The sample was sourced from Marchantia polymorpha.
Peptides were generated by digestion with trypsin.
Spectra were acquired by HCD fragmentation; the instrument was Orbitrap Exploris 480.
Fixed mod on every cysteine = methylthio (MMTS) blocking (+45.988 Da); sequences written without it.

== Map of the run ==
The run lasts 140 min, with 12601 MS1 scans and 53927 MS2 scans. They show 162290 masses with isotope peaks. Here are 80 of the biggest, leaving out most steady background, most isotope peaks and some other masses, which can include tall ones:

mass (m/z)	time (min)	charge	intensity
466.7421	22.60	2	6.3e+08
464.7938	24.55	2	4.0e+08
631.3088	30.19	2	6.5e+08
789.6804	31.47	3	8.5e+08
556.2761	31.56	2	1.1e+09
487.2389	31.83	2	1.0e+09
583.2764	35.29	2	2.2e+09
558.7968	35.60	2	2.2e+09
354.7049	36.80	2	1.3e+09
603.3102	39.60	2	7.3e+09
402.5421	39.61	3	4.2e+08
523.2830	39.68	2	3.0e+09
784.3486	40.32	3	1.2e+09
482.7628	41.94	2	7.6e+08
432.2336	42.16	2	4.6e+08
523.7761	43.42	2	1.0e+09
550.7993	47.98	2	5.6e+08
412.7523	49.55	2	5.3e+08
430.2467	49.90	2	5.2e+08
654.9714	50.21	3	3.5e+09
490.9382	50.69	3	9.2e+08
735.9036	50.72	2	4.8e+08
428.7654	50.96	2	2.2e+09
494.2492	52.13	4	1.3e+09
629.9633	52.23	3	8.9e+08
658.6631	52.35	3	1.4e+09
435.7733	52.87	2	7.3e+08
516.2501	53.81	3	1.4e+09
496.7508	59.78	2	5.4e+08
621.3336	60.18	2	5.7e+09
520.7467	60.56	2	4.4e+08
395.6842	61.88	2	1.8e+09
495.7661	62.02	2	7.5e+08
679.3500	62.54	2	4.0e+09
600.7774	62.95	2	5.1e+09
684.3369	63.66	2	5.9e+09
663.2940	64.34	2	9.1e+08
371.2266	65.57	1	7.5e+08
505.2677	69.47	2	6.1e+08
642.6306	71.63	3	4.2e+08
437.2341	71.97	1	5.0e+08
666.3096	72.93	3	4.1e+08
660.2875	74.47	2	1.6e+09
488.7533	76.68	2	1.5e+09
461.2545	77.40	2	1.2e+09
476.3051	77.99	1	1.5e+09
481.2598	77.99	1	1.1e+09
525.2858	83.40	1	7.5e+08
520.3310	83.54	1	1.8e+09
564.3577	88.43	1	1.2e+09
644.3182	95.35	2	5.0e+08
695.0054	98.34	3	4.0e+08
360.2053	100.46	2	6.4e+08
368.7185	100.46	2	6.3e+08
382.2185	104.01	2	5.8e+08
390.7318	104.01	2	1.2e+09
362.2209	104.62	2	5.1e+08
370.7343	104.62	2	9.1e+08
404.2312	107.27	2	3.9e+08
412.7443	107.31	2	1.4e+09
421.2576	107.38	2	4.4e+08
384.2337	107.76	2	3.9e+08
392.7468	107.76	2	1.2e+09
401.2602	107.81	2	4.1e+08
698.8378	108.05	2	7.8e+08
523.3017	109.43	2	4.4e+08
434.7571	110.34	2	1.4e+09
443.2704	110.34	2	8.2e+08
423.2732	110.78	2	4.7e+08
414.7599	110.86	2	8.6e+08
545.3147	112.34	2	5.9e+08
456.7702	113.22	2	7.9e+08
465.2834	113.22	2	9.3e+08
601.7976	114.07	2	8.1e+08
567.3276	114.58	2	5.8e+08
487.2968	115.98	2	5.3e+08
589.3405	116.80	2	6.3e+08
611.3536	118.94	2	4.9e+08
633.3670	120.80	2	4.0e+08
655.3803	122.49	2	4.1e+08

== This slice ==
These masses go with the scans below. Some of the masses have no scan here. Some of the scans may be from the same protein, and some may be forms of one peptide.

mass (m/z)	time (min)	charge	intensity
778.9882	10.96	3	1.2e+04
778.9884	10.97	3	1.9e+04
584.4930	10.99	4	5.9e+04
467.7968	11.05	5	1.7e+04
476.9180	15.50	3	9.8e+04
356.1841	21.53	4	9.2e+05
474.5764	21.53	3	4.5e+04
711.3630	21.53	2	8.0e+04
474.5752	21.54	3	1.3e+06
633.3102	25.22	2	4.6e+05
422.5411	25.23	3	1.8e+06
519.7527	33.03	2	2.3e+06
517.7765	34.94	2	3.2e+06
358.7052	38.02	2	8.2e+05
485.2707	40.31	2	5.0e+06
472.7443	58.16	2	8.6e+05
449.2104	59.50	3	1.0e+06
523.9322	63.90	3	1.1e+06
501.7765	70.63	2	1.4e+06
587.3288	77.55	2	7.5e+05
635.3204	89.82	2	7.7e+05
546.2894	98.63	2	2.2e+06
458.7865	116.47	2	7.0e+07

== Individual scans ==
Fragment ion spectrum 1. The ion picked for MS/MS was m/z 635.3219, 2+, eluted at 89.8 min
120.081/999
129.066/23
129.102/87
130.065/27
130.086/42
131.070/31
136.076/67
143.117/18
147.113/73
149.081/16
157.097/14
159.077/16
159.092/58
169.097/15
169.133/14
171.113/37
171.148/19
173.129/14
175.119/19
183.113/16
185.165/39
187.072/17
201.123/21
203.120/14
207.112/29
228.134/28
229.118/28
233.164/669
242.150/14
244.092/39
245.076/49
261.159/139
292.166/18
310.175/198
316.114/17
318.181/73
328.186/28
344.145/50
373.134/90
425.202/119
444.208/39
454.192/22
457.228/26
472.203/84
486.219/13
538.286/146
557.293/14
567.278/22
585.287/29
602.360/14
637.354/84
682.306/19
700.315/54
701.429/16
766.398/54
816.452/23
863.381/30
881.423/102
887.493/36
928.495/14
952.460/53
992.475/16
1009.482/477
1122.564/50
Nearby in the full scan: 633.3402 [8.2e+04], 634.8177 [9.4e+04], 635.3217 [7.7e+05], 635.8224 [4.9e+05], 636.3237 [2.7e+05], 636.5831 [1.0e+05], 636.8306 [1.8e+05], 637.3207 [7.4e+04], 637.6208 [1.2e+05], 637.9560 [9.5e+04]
Marked peaks: 147.113 (y1) | 310.175 (y2) | 425.202 (y3) | 538.286 (y4) | 637.354 (y5) | 766.398 (y6) | 881.423 (y7) | 952.460 (y8) | 1009.482 (y9) | 1122.564 (y10) | 261.159 (b2) | 318.181 (b3) | 129.102 (y1-H2O) | 130.086 (y1-NH3) | 292.166 (y2-H2O) | 233.164 (a2) | 129.066 (int. GA) | 143.117 (int. LG-CO) | 159.077 (int. AD-CO) | 171.113 (int. LG) | 187.072 (int. AD) | 201.123 (int. EV-CO) | 229.118 (int. EV) | 242.150 (int. LGA) | 244.092 (int. GAD) | 245.076 (int. DE) | 316.114 (int. ADE) | 328.186 (int. VLD) | 344.145 (int. DEV) | 373.134 (int. GADE) | 457.228 (int. DEVL) | 120.081 (F immonium) | 136.076 (Y immonium)
What it could be:
* FLGADEVLDYK (confident, 99%)
Protein: Enoyl reductase (ER) domain-containing protein (AXG93_3818s1420, A0A176VGW6)

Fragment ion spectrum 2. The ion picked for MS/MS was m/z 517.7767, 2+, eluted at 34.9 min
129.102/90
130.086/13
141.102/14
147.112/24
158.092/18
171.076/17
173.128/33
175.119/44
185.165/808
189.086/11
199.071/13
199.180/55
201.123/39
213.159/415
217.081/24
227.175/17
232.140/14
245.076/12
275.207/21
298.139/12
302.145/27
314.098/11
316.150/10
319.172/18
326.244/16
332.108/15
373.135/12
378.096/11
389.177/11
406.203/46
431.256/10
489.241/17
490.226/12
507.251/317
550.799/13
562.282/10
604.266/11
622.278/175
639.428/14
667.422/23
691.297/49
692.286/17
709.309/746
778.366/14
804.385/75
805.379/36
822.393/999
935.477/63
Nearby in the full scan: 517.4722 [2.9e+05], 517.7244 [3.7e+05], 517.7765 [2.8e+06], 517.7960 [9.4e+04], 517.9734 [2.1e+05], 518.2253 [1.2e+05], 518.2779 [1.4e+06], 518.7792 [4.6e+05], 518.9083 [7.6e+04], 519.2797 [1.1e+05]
Marked peaks: 175.119 (y1) | 232.140 (y2) | 319.172 (y3) | 406.203 (y4) | 507.251 (y5) | 622.278 (y6) | 709.309 (y7) | 822.393 (y8) | 935.477 (y9) | 213.159 (b2) | 326.244 (b3) | 158.092 (y1-NH3) | 302.145 (y3-NH3) | 389.177 (y4-NH3) | 489.241 (y5-H2O) | 490.226 (y5-NH3) | 604.266 (y6-H2O) | 691.297 (y7-H2O) | 692.286 (y7-NH3) | 804.385 (y8-H2O) | 185.165 (a2) | 171.076 (int. TS-H2O) | 173.128 (int. IS-CO) | 189.086 (int. TS) | 199.071 (int. DT-H2O) | 199.180 (int. II-CO) | 201.123 (int. IS) | 217.081 (int. DT) | 227.175 (int. II) | 298.139 (int. ISD-H2O) | 316.150 (int. ISD)
What it could be:
* VIISDTSSGR (confident, 99%)
Protein: Protein ENHANCED DISEASE RESISTANCE 2 C-terminal domain-containing protein (AXG93_2189s1250, A0A176WSA6)

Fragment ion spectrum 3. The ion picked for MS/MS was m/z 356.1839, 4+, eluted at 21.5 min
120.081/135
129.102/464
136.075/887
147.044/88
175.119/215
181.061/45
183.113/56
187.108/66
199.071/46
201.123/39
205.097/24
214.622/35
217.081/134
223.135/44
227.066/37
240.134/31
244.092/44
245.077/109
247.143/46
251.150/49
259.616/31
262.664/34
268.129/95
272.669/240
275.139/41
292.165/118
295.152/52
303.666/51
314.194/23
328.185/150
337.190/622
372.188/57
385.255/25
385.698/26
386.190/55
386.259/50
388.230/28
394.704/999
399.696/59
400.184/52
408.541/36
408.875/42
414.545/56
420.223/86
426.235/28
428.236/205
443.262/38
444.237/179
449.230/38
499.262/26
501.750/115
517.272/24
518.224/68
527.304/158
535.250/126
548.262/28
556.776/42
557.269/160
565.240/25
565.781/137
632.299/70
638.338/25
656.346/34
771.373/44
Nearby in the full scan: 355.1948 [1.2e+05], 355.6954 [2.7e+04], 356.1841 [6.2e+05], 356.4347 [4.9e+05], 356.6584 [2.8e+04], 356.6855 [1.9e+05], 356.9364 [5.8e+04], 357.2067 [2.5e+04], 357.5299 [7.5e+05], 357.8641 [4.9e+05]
Marked peaks: 175.119 (y1) | 223.135 (y3++) | 272.669 (y4++) | 337.190 (y5++) | 394.704 (y6++) | 444.237 (y7++) | 501.750 (y8++) | 565.781 (y9++) | 292.165 (b2) | 420.223 (b3) | 535.250 (b4) | 268.129 (b4++) | 314.194 (y2-NH3) | 428.236 (y3-NH3) | 214.622 (y3-NH3++) | 527.304 (y4-NH3) | 656.346 (y5-NH3) | 328.185 (y5-H2O++) | 771.373 (y6-NH3) | 385.698 (y6-H2O++) | 386.190 (y6-NH3++) | 556.776 (y9-H2O++) | 557.269 (y9-NH3++) | 275.139 (b2-NH3) | 518.224 (b4-NH3) | 259.616 (b4-NH3++) | 217.081 (int. DE-CO) | 227.066 (int. DE-H2O) | 244.092 (int. QD) | 245.077 (int. DE) | 372.188 (int. KQD) | 499.262 (int. EVNR) | 136.075 (Y immonium)
What it could be:
* YKQDVDEVNRR (confident, 99%)
Protein: SM/Sec1-family protein (AXG93_3960s1440, A0A176VIM0)

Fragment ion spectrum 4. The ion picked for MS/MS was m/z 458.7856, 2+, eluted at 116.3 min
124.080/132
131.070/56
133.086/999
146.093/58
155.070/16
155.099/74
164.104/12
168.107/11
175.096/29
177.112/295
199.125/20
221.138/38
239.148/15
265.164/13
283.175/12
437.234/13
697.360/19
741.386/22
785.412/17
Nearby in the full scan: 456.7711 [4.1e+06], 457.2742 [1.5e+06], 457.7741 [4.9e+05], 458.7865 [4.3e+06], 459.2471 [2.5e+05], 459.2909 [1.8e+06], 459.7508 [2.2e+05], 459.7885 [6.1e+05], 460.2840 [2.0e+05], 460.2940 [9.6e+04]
Marked peaks: -
What it could be: none found

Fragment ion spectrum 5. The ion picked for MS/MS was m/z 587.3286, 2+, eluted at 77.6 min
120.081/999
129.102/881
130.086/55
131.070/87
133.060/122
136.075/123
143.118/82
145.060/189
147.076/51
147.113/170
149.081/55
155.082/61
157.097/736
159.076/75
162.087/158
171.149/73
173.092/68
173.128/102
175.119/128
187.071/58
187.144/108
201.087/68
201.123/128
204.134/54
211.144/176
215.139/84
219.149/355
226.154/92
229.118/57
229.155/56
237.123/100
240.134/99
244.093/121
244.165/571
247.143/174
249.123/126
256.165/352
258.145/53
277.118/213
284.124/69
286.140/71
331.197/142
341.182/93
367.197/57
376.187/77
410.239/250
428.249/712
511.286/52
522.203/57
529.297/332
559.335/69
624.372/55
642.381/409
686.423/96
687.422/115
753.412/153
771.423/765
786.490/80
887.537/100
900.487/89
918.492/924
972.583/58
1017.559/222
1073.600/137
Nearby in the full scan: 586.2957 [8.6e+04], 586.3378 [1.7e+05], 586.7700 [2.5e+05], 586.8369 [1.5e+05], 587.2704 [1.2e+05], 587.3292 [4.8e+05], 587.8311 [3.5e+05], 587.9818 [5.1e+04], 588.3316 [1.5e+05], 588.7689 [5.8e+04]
Marked peaks: 147.113 (y1) | 244.165 (y2) | 331.197 (y3) | 428.249 (y4) | 529.297 (y5) | 642.381 (y6) | 771.423 (y7) | 918.492 (y8) | 1017.559 (y9) | 157.097 (b2) | 256.165 (b3) | 130.086 (y1-NH3) | 226.154 (y2-H2O) | 410.239 (y4-H2O) | 511.286 (y5-H2O) | 624.372 (y6-H2O) | 753.412 (y7-H2O) | 900.487 (y8-H2O) | 129.102 (a2) | 187.144 (int. LT-CO) | 215.139 (int. LT) | 219.149 (int. VF-CO) | 247.143 (int. VF) | 249.123 (int. FE-CO) | 277.118 (int. FE) | 286.140 (int. TPS) | 376.187 (int. VFE) | 120.081 (F immonium)
What it could be:
* GVVFELTPSPK (confident, 99%)
Protein: Enoyl reductase (ER) domain-containing protein (AXG93_3818s1420, A0A176VGW6)

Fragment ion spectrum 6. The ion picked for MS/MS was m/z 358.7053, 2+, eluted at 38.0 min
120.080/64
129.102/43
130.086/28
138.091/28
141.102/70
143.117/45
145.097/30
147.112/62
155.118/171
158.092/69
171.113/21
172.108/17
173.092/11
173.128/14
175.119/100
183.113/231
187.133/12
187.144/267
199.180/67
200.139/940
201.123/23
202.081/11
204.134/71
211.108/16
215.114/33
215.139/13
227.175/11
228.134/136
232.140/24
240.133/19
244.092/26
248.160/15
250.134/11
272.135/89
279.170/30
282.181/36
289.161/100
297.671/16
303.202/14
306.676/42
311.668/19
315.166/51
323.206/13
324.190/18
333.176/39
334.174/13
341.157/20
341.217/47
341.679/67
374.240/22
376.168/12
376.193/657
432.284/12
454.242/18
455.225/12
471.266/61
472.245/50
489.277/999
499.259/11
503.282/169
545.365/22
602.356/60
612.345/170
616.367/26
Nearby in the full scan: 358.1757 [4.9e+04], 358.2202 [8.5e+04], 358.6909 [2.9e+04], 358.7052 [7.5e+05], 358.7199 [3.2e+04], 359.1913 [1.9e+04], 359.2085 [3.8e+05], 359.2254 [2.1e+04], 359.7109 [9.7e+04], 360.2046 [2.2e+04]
Marked peaks: 175.119 (y1) | 232.140 (y2) | 289.161 (y3) | 376.193 (y4) | 489.277 (y5) | 602.356 (y6) | 228.134 (b2) | 341.217 (b3) | 158.092 (y1-NH3) | 215.114 (y2-NH3) | 272.135 (y3-NH3) | 471.266 (y5-H2O) | 472.245 (y5-NH3) | 211.108 (b2-NH3) | 323.206 (b3-H2O) | 324.190 (b3-NH3) | 200.139 (a2) | 173.128 (int. LS-CO) | 183.113 (int. LS-H2O) | 199.180 (int. LL-CO) | 201.123 (int. LS) | 202.081 (int. SGG) | 227.175 (int. LL) | 315.166 (int. LSGG)
What it could be:
* NLLSGGR (fairly confident, 95%)
Protein: SM/Sec1-family protein (AXG93_3960s1440, A0A176VIM0)

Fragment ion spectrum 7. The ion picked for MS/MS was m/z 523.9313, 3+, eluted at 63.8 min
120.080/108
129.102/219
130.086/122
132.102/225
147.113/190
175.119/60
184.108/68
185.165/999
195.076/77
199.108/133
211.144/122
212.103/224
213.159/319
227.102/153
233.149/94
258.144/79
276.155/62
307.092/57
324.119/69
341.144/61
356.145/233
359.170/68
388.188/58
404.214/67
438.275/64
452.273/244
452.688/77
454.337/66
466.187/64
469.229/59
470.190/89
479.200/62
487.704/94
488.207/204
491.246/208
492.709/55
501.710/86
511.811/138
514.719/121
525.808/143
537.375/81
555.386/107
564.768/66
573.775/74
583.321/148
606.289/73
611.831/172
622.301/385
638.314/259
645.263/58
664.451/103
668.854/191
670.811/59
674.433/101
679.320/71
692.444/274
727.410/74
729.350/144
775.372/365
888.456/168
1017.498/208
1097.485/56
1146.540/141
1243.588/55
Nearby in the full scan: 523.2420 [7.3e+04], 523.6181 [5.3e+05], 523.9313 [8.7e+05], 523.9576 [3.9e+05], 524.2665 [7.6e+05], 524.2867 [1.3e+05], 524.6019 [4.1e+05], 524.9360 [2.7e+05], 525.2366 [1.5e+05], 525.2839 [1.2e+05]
Marked peaks: 147.113 (y1) | 276.155 (y2) | 404.214 (y4) | 491.246 (y5) | 638.314 (y6) | 775.372 (y7) | 388.188 (y7++) | 888.456 (y8) | 1017.498 (y9) | 1146.540 (y10) | 573.775 (y10++) | 1243.588 (y11) | 622.301 (y11++) | 679.320 (y12++) | 213.159 (b2) | 129.102 (y1-H2O) | 130.086 (y1-NH3) | 258.144 (y2-H2O) | 564.768 (y10-H2O++) | 670.811 (y12-NH3++) | 185.165 (a2) | 184.108 (int. NP-CO) | 199.108 (int. PE-CO) | 212.103 (int. NP) | 227.102 (int. PE) | 341.144 (int. NPE) | 356.145 (int. PEE) | 469.229 (int. PEEI) | 470.190 (int. NPEE) | 606.289 (int. PEEIH) | 120.080 (F immonium)
What it could be:
* LVNPEEIHFSGAEK (fairly confident, 90%)
Protein: Protein ENHANCED DISEASE RESISTANCE 2 C-terminal domain-containing protein (AXG93_2189s1250, A0A176WSA6)

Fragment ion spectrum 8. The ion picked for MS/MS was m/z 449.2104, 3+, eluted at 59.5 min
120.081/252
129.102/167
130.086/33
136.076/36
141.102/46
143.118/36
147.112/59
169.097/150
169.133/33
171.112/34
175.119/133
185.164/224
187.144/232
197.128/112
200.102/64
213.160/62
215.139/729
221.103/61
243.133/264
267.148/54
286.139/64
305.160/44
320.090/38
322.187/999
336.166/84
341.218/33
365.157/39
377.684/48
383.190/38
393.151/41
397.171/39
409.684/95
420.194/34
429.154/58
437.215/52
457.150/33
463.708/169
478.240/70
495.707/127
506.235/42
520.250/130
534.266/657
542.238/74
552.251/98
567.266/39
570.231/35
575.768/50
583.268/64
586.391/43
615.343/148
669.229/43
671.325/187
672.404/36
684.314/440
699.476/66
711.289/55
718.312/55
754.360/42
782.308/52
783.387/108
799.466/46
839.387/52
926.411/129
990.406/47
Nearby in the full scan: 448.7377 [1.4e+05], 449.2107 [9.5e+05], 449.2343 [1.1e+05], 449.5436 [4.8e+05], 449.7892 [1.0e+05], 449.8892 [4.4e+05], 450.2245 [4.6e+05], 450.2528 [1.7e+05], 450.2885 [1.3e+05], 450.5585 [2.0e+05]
Marked peaks: 175.119 (y1) | 322.187 (y2) | 437.215 (y3) | 534.266 (y4) | 671.325 (y5) | 336.166 (y5++) | 409.684 (y6++) | 990.406 (y8) | 495.707 (y8++) | 552.251 (y9++) | 243.133 (b2) | 305.160 (y2-NH3) | 754.360 (y6-CH4SO) | 377.684 (y6-CH4SO++) | 926.411 (y8-CH4SO) | 463.708 (y8-CH4SO++) | 520.250 (y9-CH4SO++) | 215.139 (a2) | 143.118 (int. LG-CO) | 171.112 (int. LG) | 286.139 (int. LGD) | 320.090 (int. GDM[Oxidation]) | 457.150 (int. GDM[Oxidation]H) | 120.081 (F immonium)
What it could be:
* LELGDM[Oxidation]HPDFR (confident, 99%)
Protein: Major facilitator superfamily (MFS) profile domain-containing protein (MARPO_0077s0040, A0A2R6WLK7)

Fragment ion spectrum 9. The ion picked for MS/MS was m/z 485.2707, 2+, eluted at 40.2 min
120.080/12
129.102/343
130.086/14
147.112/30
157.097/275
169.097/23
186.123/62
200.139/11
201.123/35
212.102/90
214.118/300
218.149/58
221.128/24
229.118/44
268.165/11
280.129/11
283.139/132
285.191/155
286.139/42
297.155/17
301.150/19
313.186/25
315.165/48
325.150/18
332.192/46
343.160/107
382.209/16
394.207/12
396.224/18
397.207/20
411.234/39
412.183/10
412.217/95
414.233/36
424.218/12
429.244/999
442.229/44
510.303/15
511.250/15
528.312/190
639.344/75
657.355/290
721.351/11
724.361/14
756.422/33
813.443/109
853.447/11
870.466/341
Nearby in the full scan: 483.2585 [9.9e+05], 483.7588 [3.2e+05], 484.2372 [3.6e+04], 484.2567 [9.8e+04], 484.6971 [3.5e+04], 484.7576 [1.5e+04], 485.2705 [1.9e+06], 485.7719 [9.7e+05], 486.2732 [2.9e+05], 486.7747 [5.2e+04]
Marked peaks: 147.112 (y1) | 218.149 (y2) | 332.192 (y3) | 429.244 (y4) | 528.312 (y5) | 657.355 (y6) | 756.422 (y7) | 813.443 (y8) | 870.466 (y9) | 157.097 (b2) | 214.118 (b3) | 313.186 (b4) | 442.229 (b5) | 130.086 (y1-NH3) | 200.139 (y2-H2O) | 201.123 (y2-NH3) | 315.165 (y3-NH3) | 411.234 (y4-H2O) | 412.217 (y4-NH3) | 639.344 (y6-H2O) | 853.447 (y9-NH3) | 424.218 (b5-H2O) | 129.102 (a2) | 186.123 (a3) | 285.191 (a4) | 414.233 (a5) | 212.102 (int. PN) | 229.118 (int. VE) | 283.139 (int. PNA) | 286.139 (int. GVE) | 343.160 (int. GGVE) | 382.209 (int. VPNA)
What it could be:
* VGGVEVPNAK (confident, 99%)
Protein: 30S ribosomal protein S13, chloroplastic (Mp_1g18230, A0AAF6ARH4)

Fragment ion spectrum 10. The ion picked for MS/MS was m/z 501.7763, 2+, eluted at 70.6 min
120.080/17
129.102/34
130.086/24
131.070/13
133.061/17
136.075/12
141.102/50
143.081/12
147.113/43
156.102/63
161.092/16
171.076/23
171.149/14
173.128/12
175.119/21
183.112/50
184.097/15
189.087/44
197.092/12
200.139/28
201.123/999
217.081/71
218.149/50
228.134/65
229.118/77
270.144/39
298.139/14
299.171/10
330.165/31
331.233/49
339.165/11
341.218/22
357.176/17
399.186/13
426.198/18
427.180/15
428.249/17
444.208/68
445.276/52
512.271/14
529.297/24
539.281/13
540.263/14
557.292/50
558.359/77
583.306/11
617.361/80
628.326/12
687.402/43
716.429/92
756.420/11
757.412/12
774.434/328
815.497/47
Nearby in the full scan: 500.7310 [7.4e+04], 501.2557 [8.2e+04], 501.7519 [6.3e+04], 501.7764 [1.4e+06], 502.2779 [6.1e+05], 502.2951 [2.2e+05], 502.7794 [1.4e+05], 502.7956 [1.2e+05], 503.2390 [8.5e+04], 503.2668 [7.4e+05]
Marked peaks: 147.113 (y1) | 218.149 (y2) | 331.233 (y3) | 445.276 (y4) | 558.359 (y5) | 687.402 (y6) | 774.434 (y7) | 229.118 (b2) | 129.102 (y1-H2O) | 130.086 (y1-NH3) | 200.139 (y2-H2O) | 428.249 (y4-NH3) | 756.420 (y7-H2O) | 757.412 (y7-NH3) | 298.139 (b3-H2O) | 427.180 (b4-H2O) | 540.263 (b5-H2O) | 201.123 (a2) | 189.087 (int. SE-CO) | 217.081 (int. SE) | 228.134 (int. LN) | 299.171 (int. NLA) | 330.165 (int. ISE) | 339.165 (int. ELN-H2O) | 341.218 (int. LNL) | 357.176 (int. ELN) | 444.208 (int. SELN)
What it could be:
* DISELNLAK (confident, 99%)
Protein: UBC core domain-containing protein (AXG93_2865s1030, A0A176W868)

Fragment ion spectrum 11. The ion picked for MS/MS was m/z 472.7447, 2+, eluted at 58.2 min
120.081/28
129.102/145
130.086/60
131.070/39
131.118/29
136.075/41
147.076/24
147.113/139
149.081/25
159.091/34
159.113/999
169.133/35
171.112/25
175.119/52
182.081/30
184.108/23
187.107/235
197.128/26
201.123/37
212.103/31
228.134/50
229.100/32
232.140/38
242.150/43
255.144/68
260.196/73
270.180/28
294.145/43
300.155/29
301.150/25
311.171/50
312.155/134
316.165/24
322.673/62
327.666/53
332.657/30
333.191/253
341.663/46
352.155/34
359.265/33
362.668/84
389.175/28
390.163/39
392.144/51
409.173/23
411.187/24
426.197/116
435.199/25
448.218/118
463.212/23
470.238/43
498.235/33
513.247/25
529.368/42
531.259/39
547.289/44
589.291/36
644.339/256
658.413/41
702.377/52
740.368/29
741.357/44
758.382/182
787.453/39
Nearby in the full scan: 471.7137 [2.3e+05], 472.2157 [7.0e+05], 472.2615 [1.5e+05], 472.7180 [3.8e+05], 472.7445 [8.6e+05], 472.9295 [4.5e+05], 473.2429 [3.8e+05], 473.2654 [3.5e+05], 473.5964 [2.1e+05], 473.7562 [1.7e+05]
Marked peaks: 147.113 (y1) | 333.191 (y2) | 448.218 (y3) | 547.289 (y4) | 644.339 (y5) | 322.673 (y5++) | 758.382 (y6) | 187.107 (b2) | 301.150 (b3) | 129.102 (y1-H2O) | 130.086 (y1-NH3) | 316.165 (y2-NH3) | 740.368 (y6-H2O) | 741.357 (y6-NH3) | 159.113 (a2) | 169.133 (int. PV-CO) | 184.108 (int. NP-CO) | 197.128 (int. PV) | 212.103 (int. NP) | 311.171 (int. VNP) | 312.155 (int. PVD) | 426.197 (int. NPVD) | 498.235 (int. PVDW) | 159.091 (W immonium)
What it could be:
* SVNPVDWK (confident, 99%)
Protein: Enoyl reductase (ER) domain-containing protein (AXG93_3818s1420, A0A176VGW6)

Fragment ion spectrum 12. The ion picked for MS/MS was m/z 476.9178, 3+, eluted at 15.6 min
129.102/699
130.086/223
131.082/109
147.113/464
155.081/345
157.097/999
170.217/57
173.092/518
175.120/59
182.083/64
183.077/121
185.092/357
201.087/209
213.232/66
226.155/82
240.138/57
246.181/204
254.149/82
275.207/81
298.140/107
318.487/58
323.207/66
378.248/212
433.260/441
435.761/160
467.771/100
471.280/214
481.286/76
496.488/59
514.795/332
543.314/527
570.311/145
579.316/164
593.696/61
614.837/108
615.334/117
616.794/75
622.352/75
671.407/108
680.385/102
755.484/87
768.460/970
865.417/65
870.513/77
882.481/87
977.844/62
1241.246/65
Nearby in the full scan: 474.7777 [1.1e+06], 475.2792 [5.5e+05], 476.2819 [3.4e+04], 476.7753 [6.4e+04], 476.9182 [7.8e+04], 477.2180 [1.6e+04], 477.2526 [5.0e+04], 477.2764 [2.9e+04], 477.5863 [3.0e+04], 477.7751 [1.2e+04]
Marked peaks: 147.113 (y1) | 275.207 (y2) | 755.484 (y7) | 378.248 (y7++) | 870.513 (y8) | 435.761 (y8++) | 471.280 (y9++) | 514.795 (y10++) | 579.316 (y11++) | 614.837 (y12++) | 201.087 (b2) | 129.102 (y1-H2O) | 130.086 (y1-NH3) | 570.311 (y11-H2O++) | 183.077 (b2-H2O) | 173.092 (a2) | 615.334 (y12++ isotope)
What it could be:
* EAAESAN[Deamidated]GRAPVKK (confident, 99%)
Protein: UBC core domain-containing protein (AXG93_2865s1030, A0A176W868)

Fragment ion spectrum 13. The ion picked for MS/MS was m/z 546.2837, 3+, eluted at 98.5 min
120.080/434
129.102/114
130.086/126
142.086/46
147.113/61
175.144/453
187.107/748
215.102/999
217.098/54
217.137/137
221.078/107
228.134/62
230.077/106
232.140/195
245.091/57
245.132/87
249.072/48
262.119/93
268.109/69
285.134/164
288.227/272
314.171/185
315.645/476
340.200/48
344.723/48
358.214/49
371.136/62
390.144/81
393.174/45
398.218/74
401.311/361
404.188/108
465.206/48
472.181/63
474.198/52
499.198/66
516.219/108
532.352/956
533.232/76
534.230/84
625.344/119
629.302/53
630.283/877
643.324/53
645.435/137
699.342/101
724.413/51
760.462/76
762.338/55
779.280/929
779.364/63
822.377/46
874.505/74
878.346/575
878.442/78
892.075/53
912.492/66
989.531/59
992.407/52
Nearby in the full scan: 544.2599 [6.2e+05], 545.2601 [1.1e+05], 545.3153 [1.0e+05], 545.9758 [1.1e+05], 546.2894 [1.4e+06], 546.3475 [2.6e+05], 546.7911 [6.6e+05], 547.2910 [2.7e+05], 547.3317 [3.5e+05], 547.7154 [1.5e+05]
Marked peaks: -
What it could be: no confident match

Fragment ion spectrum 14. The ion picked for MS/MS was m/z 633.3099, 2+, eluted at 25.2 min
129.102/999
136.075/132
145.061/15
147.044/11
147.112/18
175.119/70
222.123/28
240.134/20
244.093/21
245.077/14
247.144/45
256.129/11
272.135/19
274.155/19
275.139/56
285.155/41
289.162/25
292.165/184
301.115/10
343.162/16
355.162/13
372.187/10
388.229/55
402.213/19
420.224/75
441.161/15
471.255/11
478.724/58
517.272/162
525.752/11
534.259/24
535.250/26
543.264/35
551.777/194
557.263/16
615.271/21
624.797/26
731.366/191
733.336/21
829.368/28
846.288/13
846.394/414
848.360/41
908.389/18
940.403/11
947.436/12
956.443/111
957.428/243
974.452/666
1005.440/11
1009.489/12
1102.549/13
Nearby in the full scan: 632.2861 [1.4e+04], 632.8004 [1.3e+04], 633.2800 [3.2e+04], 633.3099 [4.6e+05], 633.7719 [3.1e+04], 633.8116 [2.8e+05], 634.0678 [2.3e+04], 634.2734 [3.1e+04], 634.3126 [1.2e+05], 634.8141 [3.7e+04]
Against scan 3, the neutral mass is about 156.10 Da lighter. Shared peaks include scan 3's b2, b3, b4 and y1.
Marked peaks: 175.119 (y1) | 289.162 (y2) | 388.229 (y3) | 517.272 (y4) | 731.366 (y6) | 846.394 (y7) | 974.452 (y8) | 1102.549 (y9) | 551.777 (y9++) | 292.165 (b2) | 420.224 (b3) | 535.250 (b4) | 272.135 (y2-NH3) | 615.271 (y5-NH3) | 829.368 (y7-NH3) | 956.443 (y8-H2O) | 957.428 (y8-NH3) | 478.724 (y8-H2O++) | 543.264 (y9-NH3++) | 274.155 (b2-H2O) | 275.139 (b2-NH3) | 402.213 (b3-H2O) | 624.797 (precursor-NH3++) | 244.093 (int. QD) | 245.077 (int. DE) | 343.162 (int. QDV) | 372.187 (int. KQD) | 471.255 (int. KQDV) | 136.075 (Y immonium)
What it could be:
* YKQDVDEVNR (confident, 99%)
Protein: SM/Sec1-family protein (AXG93_3960s1440, A0A176VIM0)

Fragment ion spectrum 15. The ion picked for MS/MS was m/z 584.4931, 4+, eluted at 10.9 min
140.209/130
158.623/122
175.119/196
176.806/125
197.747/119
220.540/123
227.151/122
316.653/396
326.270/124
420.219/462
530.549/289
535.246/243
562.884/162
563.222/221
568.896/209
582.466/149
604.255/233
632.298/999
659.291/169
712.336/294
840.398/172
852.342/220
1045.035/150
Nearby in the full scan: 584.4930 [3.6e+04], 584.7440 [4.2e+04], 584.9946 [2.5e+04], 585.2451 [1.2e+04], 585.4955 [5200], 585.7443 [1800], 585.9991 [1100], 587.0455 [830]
Marked peaks: 175.119 (y1) | 420.219 (y4) | 535.246 (y5) | 632.298 (y6) | 316.653 (y6++) | 712.336 (b6) | 840.398 (b7) | 604.255 (b10++) | 852.342 (b14++)
What it could be:
* RHTSTEQHDDHEDDPDSSAR (fairly confident, 90%)
Protein: Protein ENHANCED DISEASE RESISTANCE 2 C-terminal domain-containing protein (AXG93_2189s1250, A0A176WSA6)

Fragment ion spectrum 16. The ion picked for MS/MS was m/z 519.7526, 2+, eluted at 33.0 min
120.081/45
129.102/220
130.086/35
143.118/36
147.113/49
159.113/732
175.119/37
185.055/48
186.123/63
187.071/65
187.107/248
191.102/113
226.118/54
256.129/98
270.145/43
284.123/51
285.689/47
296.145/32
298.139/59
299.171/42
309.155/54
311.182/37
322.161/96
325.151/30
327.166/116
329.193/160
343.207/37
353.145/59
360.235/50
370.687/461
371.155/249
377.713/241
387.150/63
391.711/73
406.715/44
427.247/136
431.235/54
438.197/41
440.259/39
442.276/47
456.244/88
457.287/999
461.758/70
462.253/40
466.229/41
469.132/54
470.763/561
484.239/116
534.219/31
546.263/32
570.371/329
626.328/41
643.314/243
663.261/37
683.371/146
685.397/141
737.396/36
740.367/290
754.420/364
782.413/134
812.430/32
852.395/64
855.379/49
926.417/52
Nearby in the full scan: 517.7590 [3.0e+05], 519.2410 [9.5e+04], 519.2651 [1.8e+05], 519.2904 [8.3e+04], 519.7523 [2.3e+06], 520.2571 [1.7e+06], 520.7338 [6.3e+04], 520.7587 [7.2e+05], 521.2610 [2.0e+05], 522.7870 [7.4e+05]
Marked peaks: 147.113 (y1) | 360.235 (y3) | 457.287 (y4) | 570.371 (y5) | 285.689 (y5++) | 685.397 (y6) | 852.395 (y7) | 187.107 (b2) | 469.132 (b4) | 129.102 (y1-H2O) | 130.086 (y1-NH3) | 440.259 (y4-NH3) | 754.420 (y7-H3PO4) | 377.713 (y7-H3PO4++) | 427.247 (y8-H3PO4++) | 256.129 (b3-H3PO4) | 371.155 (b4-H3PO4) | 484.239 (b5-H3PO4) | 159.113 (a2) | 470.763 (precursor-H3PO4++) | 311.182 (int. PGR)
What it could be:
* SVS[Phospho]DLPGRK (confident, 99%)
Protein: Protein ENHANCED DISEASE RESISTANCE 2 C-terminal domain-containing protein (AXG93_2189s1250, A0A176WSA6)

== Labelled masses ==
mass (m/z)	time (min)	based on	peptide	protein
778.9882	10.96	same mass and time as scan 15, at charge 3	RHTSTEQHDDHEDDPDSSAR	Protein ENHANCED DISEASE RESISTANCE 2 C-terminal domain-containing protein (A0A176WSA6)
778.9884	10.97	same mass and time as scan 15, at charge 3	RHTSTEQHDDHEDDPDSSAR	Protein ENHANCED DISEASE RESISTANCE 2 C-terminal domain-containing protein (A0A176WSA6)
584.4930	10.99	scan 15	RHTSTEQHDDHEDDPDSSAR	Protein ENHANCED DISEASE RESISTANCE 2 C-terminal domain-containing protein (A0A176WSA6)
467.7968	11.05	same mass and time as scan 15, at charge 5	RHTSTEQHDDHEDDPDSSAR	Protein ENHANCED DISEASE RESISTANCE 2 C-terminal domain-containing protein (A0A176WSA6)
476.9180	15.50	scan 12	EAAESAN[Deamidated]GRAPVKK	UBC core domain-containing protein (A0A176W868)
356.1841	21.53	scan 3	YKQDVDEVNRR	SM/Sec1-family protein (A0A176VIM0)
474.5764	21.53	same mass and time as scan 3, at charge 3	YKQDVDEVNRR	SM/Sec1-family protein (A0A176VIM0)
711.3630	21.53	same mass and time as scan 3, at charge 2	YKQDVDEVNRR	SM/Sec1-family protein (A0A176VIM0)
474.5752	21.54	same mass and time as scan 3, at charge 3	YKQDVDEVNRR	SM/Sec1-family protein (A0A176VIM0)
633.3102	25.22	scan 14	YKQDVDEVNR	SM/Sec1-family protein (A0A176VIM0)
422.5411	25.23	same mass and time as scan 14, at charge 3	YKQDVDEVNR	SM/Sec1-family protein (A0A176VIM0)
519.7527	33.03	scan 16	SVS[Phospho]DLPGRK	Protein ENHANCED DISEASE RESISTANCE 2 C-terminal domain-containing protein (A0A176WSA6)
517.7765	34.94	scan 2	VIISDTSSGR	Protein ENHANCED DISEASE RESISTANCE 2 C-terminal domain-containing protein (A0A176WSA6)
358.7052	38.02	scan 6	NLLSGGR	SM/Sec1-family protein (A0A176VIM0)
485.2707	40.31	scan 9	VGGVEVPNAK	30S ribosomal protein S13, chloroplastic (A0AAF6ARH4)
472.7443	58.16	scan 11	SVNPVDWK	Enoyl reductase (ER) domain-containing protein (A0A176VGW6)
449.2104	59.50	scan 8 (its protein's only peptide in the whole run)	LELGDM[Oxidation]HPDFR	Major facilitator superfamily (MFS) profile domain-containing protein (A0A2R6WLK7) (rests on one peptide)
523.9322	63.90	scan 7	LVNPEEIHFSGAEK	Protein ENHANCED DISEASE RESISTANCE 2 C-terminal domain-containing protein (A0A176WSA6)
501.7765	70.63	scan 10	DISELNLAK	UBC core domain-containing protein (A0A176W868)
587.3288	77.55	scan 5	GVVFELTPSPK	Enoyl reductase (ER) domain-containing protein (A0A176VGW6)
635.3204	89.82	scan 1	FLGADEVLDYK	Enoyl reductase (ER) domain-containing protein (A0A176VGW6)
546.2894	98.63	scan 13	unknown	-
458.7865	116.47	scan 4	probably an ethoxylated polymer, in a series with steps of C2H4O	-

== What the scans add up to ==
- Scans 1, 5 and 11: 3 peptides of Enoyl reductase (ER) domain-containing protein (AXG93_3818s1420, A0A176VGW6). These scans cover residues 219-226, 370-380 and 419-429 of its 506 residues.
- Scans 2, 7, 15 and 16: 4 peptides of Protein ENHANCED DISEASE RESISTANCE 2 C-terminal domain-containing protein (AXG93_2189s1250, A0A176WSA6). These scans cover residues 230-248, 309-328 and 501-514 of its 625 residues.
- Scans 3, 6 and 14: 3 peptides of SM/Sec1-family protein (AXG93_3960s1440, A0A176VIM0). These scans cover residues 452-462 and 637-643 of its 745 residues.
- Scans 10 and 12: 2 peptides of UBC core domain-containing protein (AXG93_2865s1030, A0A176W868). These scans cover residues 13-26 and 37-45 of its 73 residues.